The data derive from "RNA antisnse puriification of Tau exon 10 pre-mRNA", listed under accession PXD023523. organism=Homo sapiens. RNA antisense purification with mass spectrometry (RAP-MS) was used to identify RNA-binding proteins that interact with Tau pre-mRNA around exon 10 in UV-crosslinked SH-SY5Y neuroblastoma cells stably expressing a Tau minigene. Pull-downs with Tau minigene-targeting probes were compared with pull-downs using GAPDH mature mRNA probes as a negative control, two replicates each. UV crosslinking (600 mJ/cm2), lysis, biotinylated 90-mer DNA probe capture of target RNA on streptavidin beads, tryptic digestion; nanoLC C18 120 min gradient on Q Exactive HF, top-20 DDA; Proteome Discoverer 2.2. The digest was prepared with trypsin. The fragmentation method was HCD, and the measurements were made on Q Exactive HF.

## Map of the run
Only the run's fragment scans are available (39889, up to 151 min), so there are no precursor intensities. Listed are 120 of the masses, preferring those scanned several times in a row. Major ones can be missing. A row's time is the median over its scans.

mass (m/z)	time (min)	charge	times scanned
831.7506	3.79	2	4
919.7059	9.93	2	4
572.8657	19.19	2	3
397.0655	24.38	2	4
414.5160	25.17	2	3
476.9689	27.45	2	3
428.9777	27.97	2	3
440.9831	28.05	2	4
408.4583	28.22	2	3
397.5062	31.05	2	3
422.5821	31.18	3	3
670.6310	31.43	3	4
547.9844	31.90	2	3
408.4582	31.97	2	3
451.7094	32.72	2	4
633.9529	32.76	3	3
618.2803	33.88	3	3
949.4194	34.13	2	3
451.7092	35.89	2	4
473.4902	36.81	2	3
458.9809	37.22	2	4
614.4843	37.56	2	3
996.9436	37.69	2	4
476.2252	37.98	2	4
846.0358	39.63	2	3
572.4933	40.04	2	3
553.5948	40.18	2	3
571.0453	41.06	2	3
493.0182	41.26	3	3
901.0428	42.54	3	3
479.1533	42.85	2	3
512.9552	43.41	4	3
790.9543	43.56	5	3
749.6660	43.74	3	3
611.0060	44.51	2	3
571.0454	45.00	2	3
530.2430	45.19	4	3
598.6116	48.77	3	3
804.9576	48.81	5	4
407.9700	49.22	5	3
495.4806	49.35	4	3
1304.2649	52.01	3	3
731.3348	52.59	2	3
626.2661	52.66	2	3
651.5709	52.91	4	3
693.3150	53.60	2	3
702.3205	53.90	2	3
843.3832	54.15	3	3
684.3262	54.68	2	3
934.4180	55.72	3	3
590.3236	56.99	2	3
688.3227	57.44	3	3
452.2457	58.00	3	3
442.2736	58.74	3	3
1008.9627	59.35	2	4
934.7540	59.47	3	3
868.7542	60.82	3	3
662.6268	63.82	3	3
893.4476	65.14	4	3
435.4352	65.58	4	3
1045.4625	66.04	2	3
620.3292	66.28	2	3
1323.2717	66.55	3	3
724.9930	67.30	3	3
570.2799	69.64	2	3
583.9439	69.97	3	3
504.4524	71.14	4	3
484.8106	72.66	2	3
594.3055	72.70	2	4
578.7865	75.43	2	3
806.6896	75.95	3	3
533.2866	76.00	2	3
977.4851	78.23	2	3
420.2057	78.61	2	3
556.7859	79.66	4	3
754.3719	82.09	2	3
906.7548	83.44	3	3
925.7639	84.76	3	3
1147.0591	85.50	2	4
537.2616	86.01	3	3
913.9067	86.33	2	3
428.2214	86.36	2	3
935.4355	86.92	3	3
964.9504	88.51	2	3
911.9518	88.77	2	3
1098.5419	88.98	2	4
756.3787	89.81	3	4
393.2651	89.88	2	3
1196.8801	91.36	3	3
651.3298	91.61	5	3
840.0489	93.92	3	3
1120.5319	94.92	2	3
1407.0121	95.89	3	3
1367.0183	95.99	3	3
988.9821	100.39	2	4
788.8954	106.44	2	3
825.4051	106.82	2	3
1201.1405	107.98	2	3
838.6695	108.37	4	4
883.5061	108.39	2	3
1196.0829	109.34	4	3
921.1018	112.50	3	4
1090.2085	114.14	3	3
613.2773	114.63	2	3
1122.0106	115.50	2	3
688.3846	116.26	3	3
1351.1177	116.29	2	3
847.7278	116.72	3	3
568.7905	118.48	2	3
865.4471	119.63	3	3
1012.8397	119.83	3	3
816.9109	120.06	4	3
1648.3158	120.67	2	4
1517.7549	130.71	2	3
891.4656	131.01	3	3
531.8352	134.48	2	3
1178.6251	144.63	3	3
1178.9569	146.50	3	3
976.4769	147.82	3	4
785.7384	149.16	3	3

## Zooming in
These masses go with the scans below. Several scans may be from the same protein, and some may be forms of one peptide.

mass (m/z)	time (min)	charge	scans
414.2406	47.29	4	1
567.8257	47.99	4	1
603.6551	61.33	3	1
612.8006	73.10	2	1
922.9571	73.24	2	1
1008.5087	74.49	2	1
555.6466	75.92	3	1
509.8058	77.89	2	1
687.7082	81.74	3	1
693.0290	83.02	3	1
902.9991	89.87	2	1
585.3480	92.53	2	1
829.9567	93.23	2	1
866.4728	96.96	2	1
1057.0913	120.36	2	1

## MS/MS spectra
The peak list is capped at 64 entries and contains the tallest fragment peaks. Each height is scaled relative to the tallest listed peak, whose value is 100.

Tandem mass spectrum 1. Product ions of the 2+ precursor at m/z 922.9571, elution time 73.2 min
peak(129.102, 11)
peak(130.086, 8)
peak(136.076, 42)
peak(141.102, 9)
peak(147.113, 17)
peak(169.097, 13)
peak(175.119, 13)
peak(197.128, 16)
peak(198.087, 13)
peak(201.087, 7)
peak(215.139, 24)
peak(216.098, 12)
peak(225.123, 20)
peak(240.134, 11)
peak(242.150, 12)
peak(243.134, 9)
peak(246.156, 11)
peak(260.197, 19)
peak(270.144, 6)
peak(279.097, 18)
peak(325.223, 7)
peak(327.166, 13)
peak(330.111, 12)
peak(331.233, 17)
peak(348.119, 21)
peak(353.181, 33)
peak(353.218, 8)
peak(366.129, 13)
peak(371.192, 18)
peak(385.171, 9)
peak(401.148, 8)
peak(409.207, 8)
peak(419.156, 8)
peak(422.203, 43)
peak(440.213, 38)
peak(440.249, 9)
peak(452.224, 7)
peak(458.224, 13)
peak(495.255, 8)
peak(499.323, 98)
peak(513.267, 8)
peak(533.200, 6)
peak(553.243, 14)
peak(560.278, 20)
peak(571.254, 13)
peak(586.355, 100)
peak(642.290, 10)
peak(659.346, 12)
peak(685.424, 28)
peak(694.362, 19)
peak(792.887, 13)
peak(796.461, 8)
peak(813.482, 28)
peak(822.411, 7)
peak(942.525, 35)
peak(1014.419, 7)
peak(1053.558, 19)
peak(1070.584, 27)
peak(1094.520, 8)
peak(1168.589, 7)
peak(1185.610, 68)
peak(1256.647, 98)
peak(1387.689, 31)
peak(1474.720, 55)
Leading candidate: ELQSMADQEQVSPAAIK
Conf.: near certain
Alternative assignments: none found
From: Pyrroline-5-carboxylate reductase 1, mitochondrial (PYCR1, P32322)
Annotation:
147.11  y1 +K
260.20  y2 +I
331.23  y3 +A
499.32  y5 +PA
586.36  y6 +S
685.42  y7 +V
813.48  y8 +Q
942.53  y9 +E
1070.58  y10 +Q
1185.61  y11 +D
1256.65  y12 +A
1387.69  y13 +M
1474.72  y14 +S
243.13  b2 +EL
371.19  b3 +Q
458.22  b4 +S
129.10  y1-H2O
130.09  y1-NH3
796.46  y8-NH3
1053.56  y10-NH3
1168.59  y11-NH3
792.89  y15-H2O^2
225.12  b2-H2O
353.18  b3-H2O
440.21  b4-H2O
571.25  b5-H2O
642.29  b6-H2O
1014.42  b9-H2O
215.14  a2
141.10  internal PA-CO
169.10  internal PA
198.09  internal QS-H2O
216.10  internal QS
240.13  internal PAA
242.15  internal LQ
327.17  internal SPAA
353.22  internal PAAI

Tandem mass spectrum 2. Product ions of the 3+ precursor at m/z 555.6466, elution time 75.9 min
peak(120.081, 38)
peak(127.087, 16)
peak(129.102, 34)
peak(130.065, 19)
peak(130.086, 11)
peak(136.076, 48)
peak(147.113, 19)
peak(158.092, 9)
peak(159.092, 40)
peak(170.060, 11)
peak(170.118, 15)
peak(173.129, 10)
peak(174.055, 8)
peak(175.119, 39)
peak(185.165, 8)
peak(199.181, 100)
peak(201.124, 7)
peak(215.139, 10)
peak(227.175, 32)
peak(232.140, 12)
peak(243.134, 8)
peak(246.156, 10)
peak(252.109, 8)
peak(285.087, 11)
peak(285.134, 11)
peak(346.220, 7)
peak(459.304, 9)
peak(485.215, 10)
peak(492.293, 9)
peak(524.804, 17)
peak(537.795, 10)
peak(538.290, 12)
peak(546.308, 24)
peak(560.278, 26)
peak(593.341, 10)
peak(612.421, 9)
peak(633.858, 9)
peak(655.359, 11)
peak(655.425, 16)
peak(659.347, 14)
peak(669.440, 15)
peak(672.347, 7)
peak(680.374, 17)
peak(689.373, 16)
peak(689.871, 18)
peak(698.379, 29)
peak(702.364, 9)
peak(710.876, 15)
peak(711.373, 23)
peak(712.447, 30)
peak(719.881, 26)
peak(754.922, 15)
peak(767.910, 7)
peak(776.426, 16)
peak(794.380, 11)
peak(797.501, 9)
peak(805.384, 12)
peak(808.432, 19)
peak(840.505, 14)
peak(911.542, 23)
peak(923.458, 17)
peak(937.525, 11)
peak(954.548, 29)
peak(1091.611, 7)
Leading candidate: LLEAFHNQGPVIK[+43.0058]R
Conf.: very likely
Alternative assignments: none found
From: Small ribosomal subunit protein uS7m (MRPS7, Q9Y2R9)
Annotation:
175.12  y1 +R
346.22  y2 +K[+43.0058]
459.30  y3 +I
655.43  y5 +PV
712.45  y6 +G
840.51  y7 +Q
954.55  y8 +N
1091.61  y9 +H
546.31  y9^2
655.36  y11^2 +AF
719.88  y12^2 +E
776.43  y13^2 +L
227.18  b2 +LL
158.09  y1-NH3
937.53  y8-NH3
537.80  y9-NH3^2
710.88  y12-H2O^2
767.91  y13-NH3^2
199.18  a2
215.14  internal LE-CO
243.13  internal LE
252.11  internal HN
285.13  internal FH
485.22  internal EAFH
120.08  immonium F
711.37  y12-H2O^2 M+1

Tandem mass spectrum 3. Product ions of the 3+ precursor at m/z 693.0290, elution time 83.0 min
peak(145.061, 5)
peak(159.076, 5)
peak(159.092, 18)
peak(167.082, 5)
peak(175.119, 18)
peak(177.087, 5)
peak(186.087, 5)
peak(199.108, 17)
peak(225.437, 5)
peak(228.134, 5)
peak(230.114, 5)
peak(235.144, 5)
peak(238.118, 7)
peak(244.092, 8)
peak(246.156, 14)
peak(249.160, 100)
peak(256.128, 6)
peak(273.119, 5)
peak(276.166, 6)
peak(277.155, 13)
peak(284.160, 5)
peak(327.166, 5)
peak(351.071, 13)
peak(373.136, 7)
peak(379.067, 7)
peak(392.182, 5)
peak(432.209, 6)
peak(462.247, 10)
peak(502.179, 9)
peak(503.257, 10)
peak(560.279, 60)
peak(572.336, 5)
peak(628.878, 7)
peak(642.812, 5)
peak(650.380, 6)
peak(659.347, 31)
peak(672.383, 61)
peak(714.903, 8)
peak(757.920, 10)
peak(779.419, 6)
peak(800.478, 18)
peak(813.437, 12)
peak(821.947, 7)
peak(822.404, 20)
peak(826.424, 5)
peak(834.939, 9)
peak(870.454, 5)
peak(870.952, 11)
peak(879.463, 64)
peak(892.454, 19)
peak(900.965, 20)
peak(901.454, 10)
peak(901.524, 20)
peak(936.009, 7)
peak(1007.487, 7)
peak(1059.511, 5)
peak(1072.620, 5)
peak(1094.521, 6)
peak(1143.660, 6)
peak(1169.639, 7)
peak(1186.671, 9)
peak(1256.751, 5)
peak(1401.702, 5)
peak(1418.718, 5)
Leading candidate: YIDQEELNK[+43.0058]TKPIWTR
Conf.: very likely
Alternative assignments: none found
From: Heat shock protein HSP 90-beta (HSP90AB1, P08238) (or a close relative)
Annotation:
175.12  y1 +R
276.17  y2 +T
462.25  y3 +W
672.38  y5 +PI
800.48  y6 +K
901.52  y7 +T
1072.62  y8 +K[+43.0058]
1186.67  y9 +N
650.38  y10^2 +L
714.90  y11^2 +E
779.42  y12^2 +E
900.97  y14^2 +DQ
277.16  b2 +YI
392.18  b3 +D
901.45  b14^2
1169.64  y9-NH3
834.94  y13-NH3^2
892.45  b14-H2O^2
249.16  a2
228.13  internal LN
244.09  internal DQ
373.14  internal DQE
502.18  internal DQEE
159.09  immonium W

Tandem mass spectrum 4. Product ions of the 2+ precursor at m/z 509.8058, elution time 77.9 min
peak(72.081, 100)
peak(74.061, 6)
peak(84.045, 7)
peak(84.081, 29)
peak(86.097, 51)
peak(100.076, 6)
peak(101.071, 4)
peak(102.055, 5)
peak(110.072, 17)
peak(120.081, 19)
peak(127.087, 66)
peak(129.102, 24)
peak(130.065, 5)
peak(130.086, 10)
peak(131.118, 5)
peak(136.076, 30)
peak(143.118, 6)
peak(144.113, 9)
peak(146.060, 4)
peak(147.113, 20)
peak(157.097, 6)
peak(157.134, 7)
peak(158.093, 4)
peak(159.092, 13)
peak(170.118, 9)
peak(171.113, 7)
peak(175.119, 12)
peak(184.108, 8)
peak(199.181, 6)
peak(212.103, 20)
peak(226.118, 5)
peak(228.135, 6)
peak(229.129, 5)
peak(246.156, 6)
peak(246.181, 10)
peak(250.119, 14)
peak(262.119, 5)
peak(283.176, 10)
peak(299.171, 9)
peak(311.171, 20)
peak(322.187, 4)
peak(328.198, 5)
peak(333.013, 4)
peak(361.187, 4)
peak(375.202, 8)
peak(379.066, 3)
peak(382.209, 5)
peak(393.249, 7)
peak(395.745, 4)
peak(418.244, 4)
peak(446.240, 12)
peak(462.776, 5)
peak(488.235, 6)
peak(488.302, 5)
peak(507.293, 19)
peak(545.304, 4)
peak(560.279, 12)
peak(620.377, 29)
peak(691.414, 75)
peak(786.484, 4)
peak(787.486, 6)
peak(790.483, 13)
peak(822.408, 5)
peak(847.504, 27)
Leading candidate: K[+43.0058]GVAINFVK
Conf.: very likely
Alternative assignments: none found
From: Eukaryotic initiation factor 4A-III (EIF4A3, P38919)
Annotation:
147.11  y1 +K
246.18  y2 +V
393.25  y3 +F
507.29  y4 +N
620.38  y5 +I
691.41  y6 +A
790.48  y7 +V
395.75  y7^2
847.50  y8 +G
229.13  b2 +K[+43.0058]G
328.20  b3 +V
129.10  y1-H2O
130.09  y1-NH3
212.10  b2-NH3
311.17  b3-NH3
382.21  b4-NH3
144.11  a1
143.12  internal VA-CO
157.10  internal GV
171.11  internal VA
228.14  internal IN
262.12  internal NF
299.17  internal AIN
361.19  internal NFV
375.20  internal INF
446.24  internal AINF
72.08  immonium V
84.08  immonium K-NH3
86.10  immonium L/I
120.08  immonium F

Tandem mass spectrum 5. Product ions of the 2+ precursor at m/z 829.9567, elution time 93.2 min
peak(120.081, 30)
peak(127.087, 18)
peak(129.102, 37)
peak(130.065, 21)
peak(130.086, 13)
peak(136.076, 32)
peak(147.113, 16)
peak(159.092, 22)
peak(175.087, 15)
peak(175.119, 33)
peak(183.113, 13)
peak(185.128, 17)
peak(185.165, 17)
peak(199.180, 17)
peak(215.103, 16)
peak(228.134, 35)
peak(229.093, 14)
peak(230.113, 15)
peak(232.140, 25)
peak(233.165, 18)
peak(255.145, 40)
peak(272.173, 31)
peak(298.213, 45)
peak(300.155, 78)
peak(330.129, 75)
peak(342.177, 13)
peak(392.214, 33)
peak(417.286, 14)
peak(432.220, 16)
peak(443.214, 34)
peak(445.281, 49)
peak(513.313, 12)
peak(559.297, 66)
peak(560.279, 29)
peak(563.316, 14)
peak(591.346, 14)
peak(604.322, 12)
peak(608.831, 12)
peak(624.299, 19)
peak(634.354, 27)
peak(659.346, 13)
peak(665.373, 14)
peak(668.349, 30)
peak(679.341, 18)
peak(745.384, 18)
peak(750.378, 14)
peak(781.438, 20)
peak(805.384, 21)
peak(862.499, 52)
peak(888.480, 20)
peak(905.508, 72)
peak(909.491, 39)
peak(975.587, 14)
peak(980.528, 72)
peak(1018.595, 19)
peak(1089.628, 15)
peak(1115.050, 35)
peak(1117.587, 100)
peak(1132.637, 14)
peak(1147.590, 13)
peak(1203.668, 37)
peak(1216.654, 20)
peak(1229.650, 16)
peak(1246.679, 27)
Leading candidate: ADLINNLGTIAK[+43.0058]SGTK
Conf.: very likely
Alternative assignments: none found
From: Heat shock protein HSP 90-beta (HSP90AB1, P08238) (or a close relative)
Annotation:
147.11  y1 +K
392.21  y4 +SGT
563.32  y5 +K[+43.0058]
634.35  y6 +A
905.51  y9 +GTI
1018.60  y10 +L
1132.64  y11 +N
1246.68  y12 +N
300.16  b3 +ADL
129.10  y1-H2O
130.09  y1-NH3
888.48  y9-NH3
1229.65  y12-NH3
624.30  b6-NH3
342.18  internal INN

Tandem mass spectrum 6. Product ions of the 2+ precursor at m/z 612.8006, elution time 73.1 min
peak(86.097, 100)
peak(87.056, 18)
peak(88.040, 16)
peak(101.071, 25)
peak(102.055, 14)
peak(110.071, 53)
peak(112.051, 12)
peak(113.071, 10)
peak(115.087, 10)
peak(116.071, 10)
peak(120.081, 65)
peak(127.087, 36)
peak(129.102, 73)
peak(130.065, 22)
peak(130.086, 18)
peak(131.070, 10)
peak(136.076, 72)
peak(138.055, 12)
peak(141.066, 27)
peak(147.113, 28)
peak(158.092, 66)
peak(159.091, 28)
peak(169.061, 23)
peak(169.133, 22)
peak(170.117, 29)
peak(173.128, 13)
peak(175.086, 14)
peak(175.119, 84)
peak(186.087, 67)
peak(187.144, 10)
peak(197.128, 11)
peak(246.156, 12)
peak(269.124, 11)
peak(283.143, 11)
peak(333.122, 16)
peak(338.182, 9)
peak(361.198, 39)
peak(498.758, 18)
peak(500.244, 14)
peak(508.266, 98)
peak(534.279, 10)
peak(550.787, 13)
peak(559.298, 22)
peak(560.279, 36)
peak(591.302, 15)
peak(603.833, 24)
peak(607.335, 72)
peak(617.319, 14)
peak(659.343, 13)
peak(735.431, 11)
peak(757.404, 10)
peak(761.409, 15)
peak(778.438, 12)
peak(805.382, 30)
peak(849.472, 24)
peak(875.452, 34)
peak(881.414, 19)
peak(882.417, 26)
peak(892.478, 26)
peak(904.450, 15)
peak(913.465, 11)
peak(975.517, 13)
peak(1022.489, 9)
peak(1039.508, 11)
Leading candidate: NAM[+15.9949]NK[+43.0058]VFWR
Conf.: very likely
Alternative assignments: none found
From: Delta(3,5)-Delta(2,4)-dienoyl-CoA isomerase, mitochondrial (ECH1, Q13011)
Annotation:
175.12  y1 +R
361.20  y2 +W
508.27  y3 +F
607.34  y4 +V
778.44  y5 +K[+43.0058]
892.48  y6 +N
1039.51  y7 +M[+15.9949]
186.09  b2 +NA
333.12  b3 +M[+15.9949]
761.41  y5-NH3
875.45  y6-NH3
975.52  y7-CH4SO
1022.49  y7-NH3
169.06  b2-NH3
269.12  b3-CH4SO
87.06  a1
158.09  a2
120.08  immonium F
159.09  immonium W

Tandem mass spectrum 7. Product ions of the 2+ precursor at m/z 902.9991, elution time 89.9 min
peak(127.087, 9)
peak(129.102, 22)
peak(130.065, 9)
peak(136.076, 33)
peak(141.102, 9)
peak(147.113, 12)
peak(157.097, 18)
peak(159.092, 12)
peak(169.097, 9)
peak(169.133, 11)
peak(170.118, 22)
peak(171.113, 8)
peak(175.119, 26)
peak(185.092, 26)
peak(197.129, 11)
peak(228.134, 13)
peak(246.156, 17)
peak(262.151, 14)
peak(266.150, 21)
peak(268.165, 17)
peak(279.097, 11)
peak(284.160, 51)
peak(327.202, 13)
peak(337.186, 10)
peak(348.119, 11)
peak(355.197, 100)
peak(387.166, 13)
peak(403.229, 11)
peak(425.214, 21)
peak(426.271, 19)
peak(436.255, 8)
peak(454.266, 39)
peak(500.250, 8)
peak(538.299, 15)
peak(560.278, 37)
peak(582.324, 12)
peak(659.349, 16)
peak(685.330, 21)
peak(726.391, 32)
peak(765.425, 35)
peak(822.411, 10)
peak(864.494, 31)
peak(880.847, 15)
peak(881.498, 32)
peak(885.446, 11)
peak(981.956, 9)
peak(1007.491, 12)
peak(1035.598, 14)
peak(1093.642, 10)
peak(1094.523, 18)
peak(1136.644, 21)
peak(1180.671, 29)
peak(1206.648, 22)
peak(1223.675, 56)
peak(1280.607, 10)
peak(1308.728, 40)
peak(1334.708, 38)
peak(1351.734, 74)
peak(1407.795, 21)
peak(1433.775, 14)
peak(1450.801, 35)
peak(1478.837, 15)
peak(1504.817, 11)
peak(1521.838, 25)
Leading candidate: SPVAVQSTK[+43.0058]VNLLYSR
Conf.: very likely
Alternative assignments: none found
From: Delta(3,5)-Delta(2,4)-dienoyl-CoA isomerase, mitochondrial (ECH1, Q13011)
Annotation:
175.12  y1 +R
262.15  y2 +S
425.21  y3 +Y
538.30  y4 +L
765.43  y6 +NL
864.49  y7 +V
1035.60  y8 +K[+43.0058]
1136.64  y9 +T
1223.68  y10 +S
1351.73  y11 +Q
1450.80  y12 +V
1521.84  y13 +A
185.09  b2 +SP
284.16  b3 +V
355.20  b4 +A
454.27  b5 +V
582.32  b6 +Q
1206.65  y10-NH3
1334.71  y11-NH3
1433.78  y12-NH3
1504.82  y13-NH3
266.15  b3-H2O
337.19  b4-H2O
436.26  b5-H2O
157.10  a2
327.20  a4
426.27  a5
169.13  internal PV-CO
171.11  internal VA
197.13  internal PV
228.13  internal VQ
268.17  internal PVA
136.08  immonium Y

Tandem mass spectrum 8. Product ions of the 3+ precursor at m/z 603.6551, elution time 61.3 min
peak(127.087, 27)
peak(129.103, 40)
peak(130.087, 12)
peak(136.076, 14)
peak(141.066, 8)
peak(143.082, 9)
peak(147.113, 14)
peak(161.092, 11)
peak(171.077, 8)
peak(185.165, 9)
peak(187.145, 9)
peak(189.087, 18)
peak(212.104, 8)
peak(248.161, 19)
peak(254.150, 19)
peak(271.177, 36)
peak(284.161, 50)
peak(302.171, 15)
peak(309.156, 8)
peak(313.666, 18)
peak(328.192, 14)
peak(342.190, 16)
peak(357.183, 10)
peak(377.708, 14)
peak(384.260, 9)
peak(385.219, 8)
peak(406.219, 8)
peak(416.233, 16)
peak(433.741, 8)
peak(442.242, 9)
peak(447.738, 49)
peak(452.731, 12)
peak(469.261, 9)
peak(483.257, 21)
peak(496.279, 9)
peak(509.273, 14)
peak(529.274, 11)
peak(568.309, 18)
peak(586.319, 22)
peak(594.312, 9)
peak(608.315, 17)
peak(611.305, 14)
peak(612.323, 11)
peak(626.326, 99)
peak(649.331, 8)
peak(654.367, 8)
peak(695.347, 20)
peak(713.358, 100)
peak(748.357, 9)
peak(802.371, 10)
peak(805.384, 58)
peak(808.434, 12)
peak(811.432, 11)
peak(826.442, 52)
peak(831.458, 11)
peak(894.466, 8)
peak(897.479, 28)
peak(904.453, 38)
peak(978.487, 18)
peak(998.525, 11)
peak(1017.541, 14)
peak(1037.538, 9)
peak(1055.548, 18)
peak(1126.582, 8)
Leading candidate: [+43.0058]-VKLDSPAGTALSPSGHTK
Conf.: very likely
Alternative assignments: none found
From: Pyrroline-5-carboxylate reductase 1, mitochondrial (PYCR1, P32322)
Annotation:
147.11  y1 +K
248.16  y2 +T
385.22  y3 +H
442.24  y4 +G
529.27  y5 +S
626.33  y6 +P
313.67  y6^2
713.36  y7 +S
357.18  y7^2
826.44  y8 +L
897.48  y9 +A
998.53  y10 +T
1055.55  y11 +G
1126.58  y12 +A
612.32  y13^2 +P
143.08  b1 +[+43.0058]-V
271.18  b2 +K
384.26  b3 +L
586.32  b5 +DS
342.19  b6^2 +P
377.71  b7^2 +A
811.43  b8 +G
406.22  b8^2
129.10  y1-H2O
130.09  y1-NH3
608.32  y6-H2O
695.35  y7-H2O
808.43  y8-H2O
1037.54  y11-H2O
254.15  b2-NH3
127.09  b2-H2O^2
568.31  b5-H2O
894.47  b9-H2O
447.74  b9-H2O^2
483.26  b10-H2O^2

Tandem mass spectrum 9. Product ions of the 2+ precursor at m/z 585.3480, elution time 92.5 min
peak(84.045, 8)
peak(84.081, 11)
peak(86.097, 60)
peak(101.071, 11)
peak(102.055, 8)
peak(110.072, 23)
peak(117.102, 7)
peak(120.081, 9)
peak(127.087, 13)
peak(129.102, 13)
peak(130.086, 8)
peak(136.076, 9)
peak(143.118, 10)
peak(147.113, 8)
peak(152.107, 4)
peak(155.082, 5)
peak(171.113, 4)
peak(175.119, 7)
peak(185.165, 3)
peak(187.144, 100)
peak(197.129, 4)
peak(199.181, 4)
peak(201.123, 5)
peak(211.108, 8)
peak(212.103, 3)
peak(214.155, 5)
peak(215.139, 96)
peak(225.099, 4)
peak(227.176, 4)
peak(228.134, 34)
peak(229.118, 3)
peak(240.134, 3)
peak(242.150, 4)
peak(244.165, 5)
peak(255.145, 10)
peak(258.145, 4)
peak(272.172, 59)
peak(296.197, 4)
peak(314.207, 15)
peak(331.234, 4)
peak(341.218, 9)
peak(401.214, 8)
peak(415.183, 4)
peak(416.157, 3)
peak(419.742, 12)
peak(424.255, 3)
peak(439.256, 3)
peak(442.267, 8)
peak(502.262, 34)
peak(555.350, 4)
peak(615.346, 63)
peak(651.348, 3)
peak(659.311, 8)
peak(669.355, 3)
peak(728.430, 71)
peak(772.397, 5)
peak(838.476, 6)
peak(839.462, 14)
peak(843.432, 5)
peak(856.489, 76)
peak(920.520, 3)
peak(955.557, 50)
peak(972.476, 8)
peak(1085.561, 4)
Leading candidate: TLVQILTEPR
Conf.: near certain
Alternative assignments: none found
From: ATP-dependent clpX-like chaperone, mitochondrial (CLPX, O76031)
Annotation:
175.12  y1 +R
272.17  y2 +P
401.21  y3 +E
502.26  y4 +T
615.35  y5 +L
728.43  y6 +I
856.49  y7 +Q
955.56  y8 +V
215.14  b2 +TL
314.21  b3 +V
442.27  b4 +Q
555.35  b5 +I
255.15  y2-NH3
838.48  y7-H2O
839.46  y7-NH3
419.74  y7-H2O^2
197.13  b2-H2O
296.20  b3-H2O
424.26  b4-H2O
187.14  a2
199.18  internal IL-CO
214.16  internal QI-CO
227.18  internal IL
228.13  internal VQ
242.15  internal QI
341.22  internal LVQ
84.05  immonium E-H2O
86.10  immonium L/I
101.07  immonium Q
102.06  immonium E

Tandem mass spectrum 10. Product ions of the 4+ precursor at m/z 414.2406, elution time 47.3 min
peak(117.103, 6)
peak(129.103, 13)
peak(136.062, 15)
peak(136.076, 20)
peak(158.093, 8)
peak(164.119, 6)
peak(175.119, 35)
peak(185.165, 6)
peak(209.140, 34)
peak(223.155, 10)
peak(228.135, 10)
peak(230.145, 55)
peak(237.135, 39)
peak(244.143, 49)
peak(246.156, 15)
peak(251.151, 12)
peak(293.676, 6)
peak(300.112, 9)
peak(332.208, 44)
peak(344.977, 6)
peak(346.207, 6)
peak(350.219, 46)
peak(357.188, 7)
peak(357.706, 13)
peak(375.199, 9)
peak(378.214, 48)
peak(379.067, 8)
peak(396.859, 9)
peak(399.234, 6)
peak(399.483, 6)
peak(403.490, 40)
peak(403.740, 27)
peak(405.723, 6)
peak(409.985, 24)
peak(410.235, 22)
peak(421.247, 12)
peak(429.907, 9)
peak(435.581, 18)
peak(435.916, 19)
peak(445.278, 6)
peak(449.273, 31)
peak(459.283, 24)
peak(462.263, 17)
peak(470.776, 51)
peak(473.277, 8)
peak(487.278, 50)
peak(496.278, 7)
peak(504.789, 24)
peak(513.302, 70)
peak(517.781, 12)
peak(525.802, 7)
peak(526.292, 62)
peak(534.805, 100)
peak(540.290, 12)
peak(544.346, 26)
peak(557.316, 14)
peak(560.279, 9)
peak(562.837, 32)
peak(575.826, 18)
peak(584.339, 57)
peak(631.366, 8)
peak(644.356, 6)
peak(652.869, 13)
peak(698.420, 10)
Leading candidate: HVLHVQLNRPNK[+43.0058]R
Conf.: very likely
Alternative assignments: none found
From: Delta(3,5)-Delta(2,4)-dienoyl-CoA isomerase, mitochondrial (ECH1, Q13011)
Annotation:
175.12  y1 +R
557.32  y4 +PNK[+43.0058]
470.78  y7^2 +LNR
534.81  y8^2 +Q
584.34  y9^2 +V
652.87  y10^2 +H
435.58  y10^3
473.28  y11^3 +L
237.14  b2 +HV
350.22  b3 +L
487.28  b4 +H
244.14  b4^2
293.68  b5^2 +V
357.71  b6^2 +Q
158.09  y1-NH3
540.29  y4-NH3
405.72  y6-NH3^2
526.29  y8-NH3^2
575.83  y9-NH3^2
644.36  y10-NH3^2
332.21  b3-H2O
462.26  b8-H2O^2
209.14  a2
459.28  a4
409.99  prec-NH3^4
223.16  internal LH-CO
228.14  internal VQ
251.15  internal LH
410.24  prec-NH3^4 M+1
435.92  y10^3 M+1

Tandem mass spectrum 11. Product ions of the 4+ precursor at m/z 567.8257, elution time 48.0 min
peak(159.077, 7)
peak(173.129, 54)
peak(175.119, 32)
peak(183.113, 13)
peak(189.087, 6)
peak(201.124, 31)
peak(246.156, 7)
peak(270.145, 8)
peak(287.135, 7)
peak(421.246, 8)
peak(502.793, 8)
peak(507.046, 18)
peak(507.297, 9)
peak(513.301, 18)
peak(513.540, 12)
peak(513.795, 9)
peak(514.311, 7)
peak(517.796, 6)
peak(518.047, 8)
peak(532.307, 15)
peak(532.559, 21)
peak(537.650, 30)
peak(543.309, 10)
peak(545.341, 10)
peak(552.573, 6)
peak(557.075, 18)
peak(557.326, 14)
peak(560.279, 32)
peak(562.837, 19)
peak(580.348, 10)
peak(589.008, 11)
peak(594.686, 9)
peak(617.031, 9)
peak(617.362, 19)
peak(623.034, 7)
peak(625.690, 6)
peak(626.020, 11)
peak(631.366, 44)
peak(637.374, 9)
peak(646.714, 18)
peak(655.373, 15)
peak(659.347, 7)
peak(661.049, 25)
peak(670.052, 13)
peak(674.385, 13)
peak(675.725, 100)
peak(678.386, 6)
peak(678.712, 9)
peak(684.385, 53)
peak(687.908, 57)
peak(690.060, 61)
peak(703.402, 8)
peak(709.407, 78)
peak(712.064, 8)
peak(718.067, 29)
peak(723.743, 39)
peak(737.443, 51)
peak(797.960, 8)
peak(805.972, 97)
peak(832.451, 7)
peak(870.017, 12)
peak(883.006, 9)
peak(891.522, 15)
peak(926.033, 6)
Leading candidate: VTSAQK[+43.0058]HVLHVQLNRPNKR
Conf.: very likely
Alternative assignments: none found
From: Delta(3,5)-Delta(2,4)-dienoyl-CoA isomerase, mitochondrial (ECH1, Q13011)
Annotation:
175.12  y1 +R
514.31  y4 +PNK
513.30  y8^2
562.84  y9^2 +V
631.37  y10^2 +H
421.25  y10^3
687.91  y11^2 +L
737.44  y12^2 +V
805.97  y13^2 +H
537.65  y13^3
891.52  y14^2 +K[+43.0058]
594.69  y14^3
637.37  y15^3 +Q
661.05  y16^3 +A
690.06  y17^3 +S
517.80  y17^4
723.74  y18^3 +T
201.12  b2 +VT
883.01  y14-NH3^2
183.11  b2-H2O
270.15  b3-H2O
173.13  a2
159.08  internal SA
189.09  internal TS
287.14  internal SAQ
518.05  y17^4 M+1

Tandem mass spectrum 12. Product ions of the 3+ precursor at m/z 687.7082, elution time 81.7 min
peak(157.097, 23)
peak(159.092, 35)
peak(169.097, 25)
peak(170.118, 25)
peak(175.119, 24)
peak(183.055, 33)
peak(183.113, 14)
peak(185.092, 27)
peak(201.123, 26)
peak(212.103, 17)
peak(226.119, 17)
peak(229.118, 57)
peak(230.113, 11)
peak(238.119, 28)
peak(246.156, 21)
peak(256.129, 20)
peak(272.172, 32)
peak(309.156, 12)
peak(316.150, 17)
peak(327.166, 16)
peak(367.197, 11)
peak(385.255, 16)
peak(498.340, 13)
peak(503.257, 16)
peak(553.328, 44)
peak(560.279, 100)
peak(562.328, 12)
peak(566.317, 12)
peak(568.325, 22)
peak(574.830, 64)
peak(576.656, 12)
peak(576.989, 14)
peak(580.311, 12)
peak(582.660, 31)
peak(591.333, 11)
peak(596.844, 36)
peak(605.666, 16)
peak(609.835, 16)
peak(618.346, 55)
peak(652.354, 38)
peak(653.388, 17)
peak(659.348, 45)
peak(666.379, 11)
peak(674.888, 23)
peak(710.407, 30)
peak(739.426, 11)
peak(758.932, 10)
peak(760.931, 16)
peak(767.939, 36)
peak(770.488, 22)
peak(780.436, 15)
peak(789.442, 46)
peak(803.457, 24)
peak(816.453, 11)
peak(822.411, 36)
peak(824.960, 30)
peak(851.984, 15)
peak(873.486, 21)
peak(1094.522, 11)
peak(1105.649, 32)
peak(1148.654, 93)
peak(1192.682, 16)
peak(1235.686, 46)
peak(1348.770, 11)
Leading candidate: LDSPAGTALSPSGHTK[+43.0058]LLPR
Conf.: very likely
Alternative assignments: none found
From: Pyrroline-5-carboxylate reductase 1, mitochondrial (PYCR1, P32322)
Annotation:
175.12  y1 +R
272.17  y2 +P
385.26  y3 +L
498.34  y4 +L
770.49  y6 +TK[+43.0058]
1148.65  y10
574.83  y10^2
1235.69  y11 +S
618.35  y11^2
1348.77  y12 +L
674.89  y12^2
710.41  y13^2 +A
760.93  y14^2 +T
789.44  y15^2 +G
824.96  y16^2 +A
873.49  y17^2 +P
582.66  y17^3
229.12  b2 +LD
316.15  b3 +S
566.32  y10-NH3^2
609.84  y11-NH3^2
666.38  y12-NH3^2
780.44  y15-H2O^2
816.45  y16-NH3^2
201.12  a2
157.10  internal SP-CO
169.10  internal PA
185.09  internal SP
212.10  internal AGT-H2O
226.12  internal PAG
230.11  internal AGT
238.12  internal SPA-H2O
256.13  internal SPA
327.17  internal PAGT

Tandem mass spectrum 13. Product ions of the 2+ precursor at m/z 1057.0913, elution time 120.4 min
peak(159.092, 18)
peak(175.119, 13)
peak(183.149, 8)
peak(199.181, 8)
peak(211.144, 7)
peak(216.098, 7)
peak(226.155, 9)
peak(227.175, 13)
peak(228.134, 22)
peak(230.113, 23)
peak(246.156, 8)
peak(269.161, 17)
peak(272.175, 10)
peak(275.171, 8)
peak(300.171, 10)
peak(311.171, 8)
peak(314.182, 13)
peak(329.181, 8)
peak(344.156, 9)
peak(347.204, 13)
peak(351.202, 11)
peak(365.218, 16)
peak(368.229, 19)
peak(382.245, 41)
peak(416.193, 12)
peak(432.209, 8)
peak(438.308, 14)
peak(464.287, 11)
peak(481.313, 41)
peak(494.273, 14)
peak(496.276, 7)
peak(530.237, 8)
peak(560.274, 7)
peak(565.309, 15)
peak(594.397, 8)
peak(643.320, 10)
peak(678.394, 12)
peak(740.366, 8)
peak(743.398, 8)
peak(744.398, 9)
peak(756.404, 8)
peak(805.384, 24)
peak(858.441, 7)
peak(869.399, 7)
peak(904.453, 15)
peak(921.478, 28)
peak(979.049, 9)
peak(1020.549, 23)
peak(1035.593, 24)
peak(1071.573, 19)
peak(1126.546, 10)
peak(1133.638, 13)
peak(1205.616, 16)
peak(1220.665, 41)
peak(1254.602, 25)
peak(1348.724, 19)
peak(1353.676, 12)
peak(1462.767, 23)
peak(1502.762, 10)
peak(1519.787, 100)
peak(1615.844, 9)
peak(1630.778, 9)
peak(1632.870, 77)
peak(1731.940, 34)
Leading candidate: LPK[+43.0058]VIGNQSLVNELAFTAR
Conf.: likely
Alternative assignments: [+43.0058]-LPKVIGNQSLVNELAFTAR (long shot)
Positional isomers that this scan does not fully resolve.
From: Delta(3,5)-Delta(2,4)-dienoyl-CoA isomerase, mitochondrial (ECH1, Q13011)
Annotation, assuming the first:
175.12  y1 +R
246.16  y2 +A
347.20  y3 +T
494.27  y4 +F
565.31  y5 +A
678.39  y6 +L
921.48  y8 +NE
1020.55  y9 +V
1133.64  y10 +L
1220.67  y11 +S
1348.72  y12 +Q
1462.77  y13 +N
1519.79  y14 +G
1632.87  y15 +I
1731.94  y16 +V
211.14  b2 +LP
382.25  b3 +K[+43.0058]
481.31  b4 +V
594.40  b5 +I
904.45  y8-NH3
1502.76  y14-NH3
1615.84  y15-NH3
365.22  b3-NH3
464.29  b4-NH3
183.15  a2
216.10  internal QS
269.16  internal PK[+43.0058]
311.17  internal QSL-H2O
329.18  internal QSL
368.23  internal PK[+43.0058]V

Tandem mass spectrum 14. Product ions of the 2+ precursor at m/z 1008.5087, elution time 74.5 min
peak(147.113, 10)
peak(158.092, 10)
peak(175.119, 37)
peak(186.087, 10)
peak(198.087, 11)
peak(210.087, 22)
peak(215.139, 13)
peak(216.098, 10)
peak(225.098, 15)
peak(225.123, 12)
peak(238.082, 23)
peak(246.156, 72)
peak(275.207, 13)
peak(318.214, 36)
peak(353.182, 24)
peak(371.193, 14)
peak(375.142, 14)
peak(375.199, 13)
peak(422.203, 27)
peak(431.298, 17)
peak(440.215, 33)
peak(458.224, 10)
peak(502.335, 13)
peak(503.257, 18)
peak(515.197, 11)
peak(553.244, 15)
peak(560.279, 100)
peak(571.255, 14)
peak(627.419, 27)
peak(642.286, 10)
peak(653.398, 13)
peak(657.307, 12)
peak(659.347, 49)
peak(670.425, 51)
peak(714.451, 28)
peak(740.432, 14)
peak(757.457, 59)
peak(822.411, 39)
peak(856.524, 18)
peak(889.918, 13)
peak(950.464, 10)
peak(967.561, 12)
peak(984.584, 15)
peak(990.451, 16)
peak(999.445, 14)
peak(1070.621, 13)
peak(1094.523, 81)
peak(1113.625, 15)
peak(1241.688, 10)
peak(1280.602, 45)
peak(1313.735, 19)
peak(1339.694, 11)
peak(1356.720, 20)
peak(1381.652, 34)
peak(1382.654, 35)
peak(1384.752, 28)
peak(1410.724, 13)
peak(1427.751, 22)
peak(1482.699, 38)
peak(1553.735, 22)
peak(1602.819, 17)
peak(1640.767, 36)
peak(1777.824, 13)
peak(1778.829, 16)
Against scan 1, the neutral mass is about 171.10 Da heavier. Recurring here: that scan's b3, b4 and y1. Shifted by that mass: scan 1's y2 to 431.30 (y3 here), y3 to 502.34 (y4 here), y5 to 670.43 (y6 here), y6 to 757.46 (y7 here), y7 to 856.52 (y8 here).
Leading candidate: ELQSMADQEQVSPAAIK[+43.0058]K
Conf.: very likely
Alternative assignments: none found
From: Pyrroline-5-carboxylate reductase 1, mitochondrial (PYCR1, P32322)
Annotation:
147.11  y1 +K
318.21  y2 +K[+43.0058]
431.30  y3 +I
502.34  y4 +A
670.43  y6 +PA
757.46  y7 +S
856.52  y8 +V
984.58  y9 +Q
1113.63  y10 +E
1241.69  y11 +Q
1356.72  y12 +D
1427.75  y13 +A
371.19  b3 +ELQ
458.22  b4 +S
653.40  y6-NH3
740.43  y7-NH3
967.56  y9-NH3
1339.69  y12-NH3
1410.72  y13-NH3
225.12  b2-H2O
353.18  b3-H2O
440.22  b4-H2O
571.26  b5-H2O
642.29  b6-H2O
215.14  a2

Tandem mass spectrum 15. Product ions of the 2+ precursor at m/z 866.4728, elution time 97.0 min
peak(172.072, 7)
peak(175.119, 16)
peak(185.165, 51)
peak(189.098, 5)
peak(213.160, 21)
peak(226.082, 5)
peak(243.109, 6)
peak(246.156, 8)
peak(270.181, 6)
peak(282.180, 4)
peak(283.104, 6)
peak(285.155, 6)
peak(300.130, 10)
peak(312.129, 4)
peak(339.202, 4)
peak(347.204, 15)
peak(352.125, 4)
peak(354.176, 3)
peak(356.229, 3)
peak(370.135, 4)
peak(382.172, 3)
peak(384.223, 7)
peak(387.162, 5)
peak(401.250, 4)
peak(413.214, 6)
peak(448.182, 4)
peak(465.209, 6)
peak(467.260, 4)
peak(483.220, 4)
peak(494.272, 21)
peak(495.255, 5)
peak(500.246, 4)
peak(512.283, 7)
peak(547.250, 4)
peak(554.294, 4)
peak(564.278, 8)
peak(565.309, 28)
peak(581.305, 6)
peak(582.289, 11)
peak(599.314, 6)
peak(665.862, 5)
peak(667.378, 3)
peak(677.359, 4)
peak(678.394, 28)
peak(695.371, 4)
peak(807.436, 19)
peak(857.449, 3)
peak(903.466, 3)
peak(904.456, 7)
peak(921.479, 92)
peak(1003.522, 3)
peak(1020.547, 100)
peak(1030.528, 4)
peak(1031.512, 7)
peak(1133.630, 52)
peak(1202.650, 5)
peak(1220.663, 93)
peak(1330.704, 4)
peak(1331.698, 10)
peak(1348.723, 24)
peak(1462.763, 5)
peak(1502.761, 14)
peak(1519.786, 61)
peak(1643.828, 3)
Leading candidate: VIGNQSLVNELAFTAR
Conf.: near certain
Alternative assignments: none found
From: Delta(3,5)-Delta(2,4)-dienoyl-CoA isomerase, mitochondrial (ECH1, Q13011)
Annotation:
175.12  y1 +R
246.16  y2 +A
347.20  y3 +T
494.27  y4 +F
565.31  y5 +A
678.39  y6 +L
807.44  y7 +E
921.48  y8 +N
1020.55  y9 +V
1133.63  y10 +L
1220.66  y11 +S
1348.72  y12 +Q
1462.76  y13 +N
1519.79  y14 +G
213.16  b2 +VI
270.18  b3 +G
384.22  b4 +N
512.28  b5 +Q
599.31  b6 +S
903.47  y8-H2O
904.46  y8-NH3
1003.52  y9-NH3
1202.65  y11-H2O
1330.70  y12-H2O
1331.70  y12-NH3
665.86  y12-H2O^2
1502.76  y14-NH3
495.26  b5-NH3
581.31  b6-H2O
582.29  b6-NH3
695.37  b7-NH3
185.17  a2
356.23  a4
172.07  internal GN
243.11  internal NQ
285.16  internal IGN
300.13  internal GNQ
387.16  internal GNQS
413.21  internal IGNQ

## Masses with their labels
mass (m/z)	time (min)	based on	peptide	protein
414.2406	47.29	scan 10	HVLHVQLNRPNK[+43.0058]R	ECH1
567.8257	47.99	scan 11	VTSAQK[+43.0058]HVLHVQLNRPNKR	ECH1
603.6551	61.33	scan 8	[+43.0058]-VKLDSPAGTALSPSGHTK	PYCR1
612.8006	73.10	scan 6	NAM[+15.9949]NK[+43.0058]VFWR	ECH1
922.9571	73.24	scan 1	ELQSMADQEQVSPAAIK	PYCR1
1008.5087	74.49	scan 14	ELQSMADQEQVSPAAIK[+43.0058]K	PYCR1
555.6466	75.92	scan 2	LLEAFHNQGPVIK[+43.0058]R	MRPS7
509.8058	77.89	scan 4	K[+43.0058]GVAINFVK	EIF4A3
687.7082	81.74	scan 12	LDSPAGTALSPSGHTK[+43.0058]LLPR	PYCR1
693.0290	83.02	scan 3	YIDQEELNK[+43.0058]TKPIWTR	HSP90AB1 (or a close relative)
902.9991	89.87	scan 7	SPVAVQSTK[+43.0058]VNLLYSR	ECH1
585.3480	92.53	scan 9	TLVQILTEPR	CLPX
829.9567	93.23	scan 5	ADLINNLGTIAK[+43.0058]SGTK	HSP90AB1 (or a close relative)
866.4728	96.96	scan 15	VIGNQSLVNELAFTAR	ECH1
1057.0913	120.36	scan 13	LPK[+43.0058]VIGNQSLVNELAFTAR (site uncertain)	ECH1

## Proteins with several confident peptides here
- Scans 1, 8, 12 and 14: 4 peptides of Pyrroline-5-carboxylate reductase 1, mitochondrial (PYCR1, P32322). These scans cover residues 267-284 and 290-311 of its 319 residues.
- Scans 3 and 5: 2 peptides of Heat shock protein HSP 90-beta (HSP90AB1, P08238). These scans cover residues 96-111 and 276-291 of its 724 residues. Each could also come from a close relative.
- Scans 6, 7, 10, 11, 13 and 15: 6 peptides of Delta(3,5)-Delta(2,4)-dienoyl-CoA isomerase, mitochondrial (ECH1, Q13011). These scans cover residues 60-87, 212-230 and 268-283 of its 328 residues.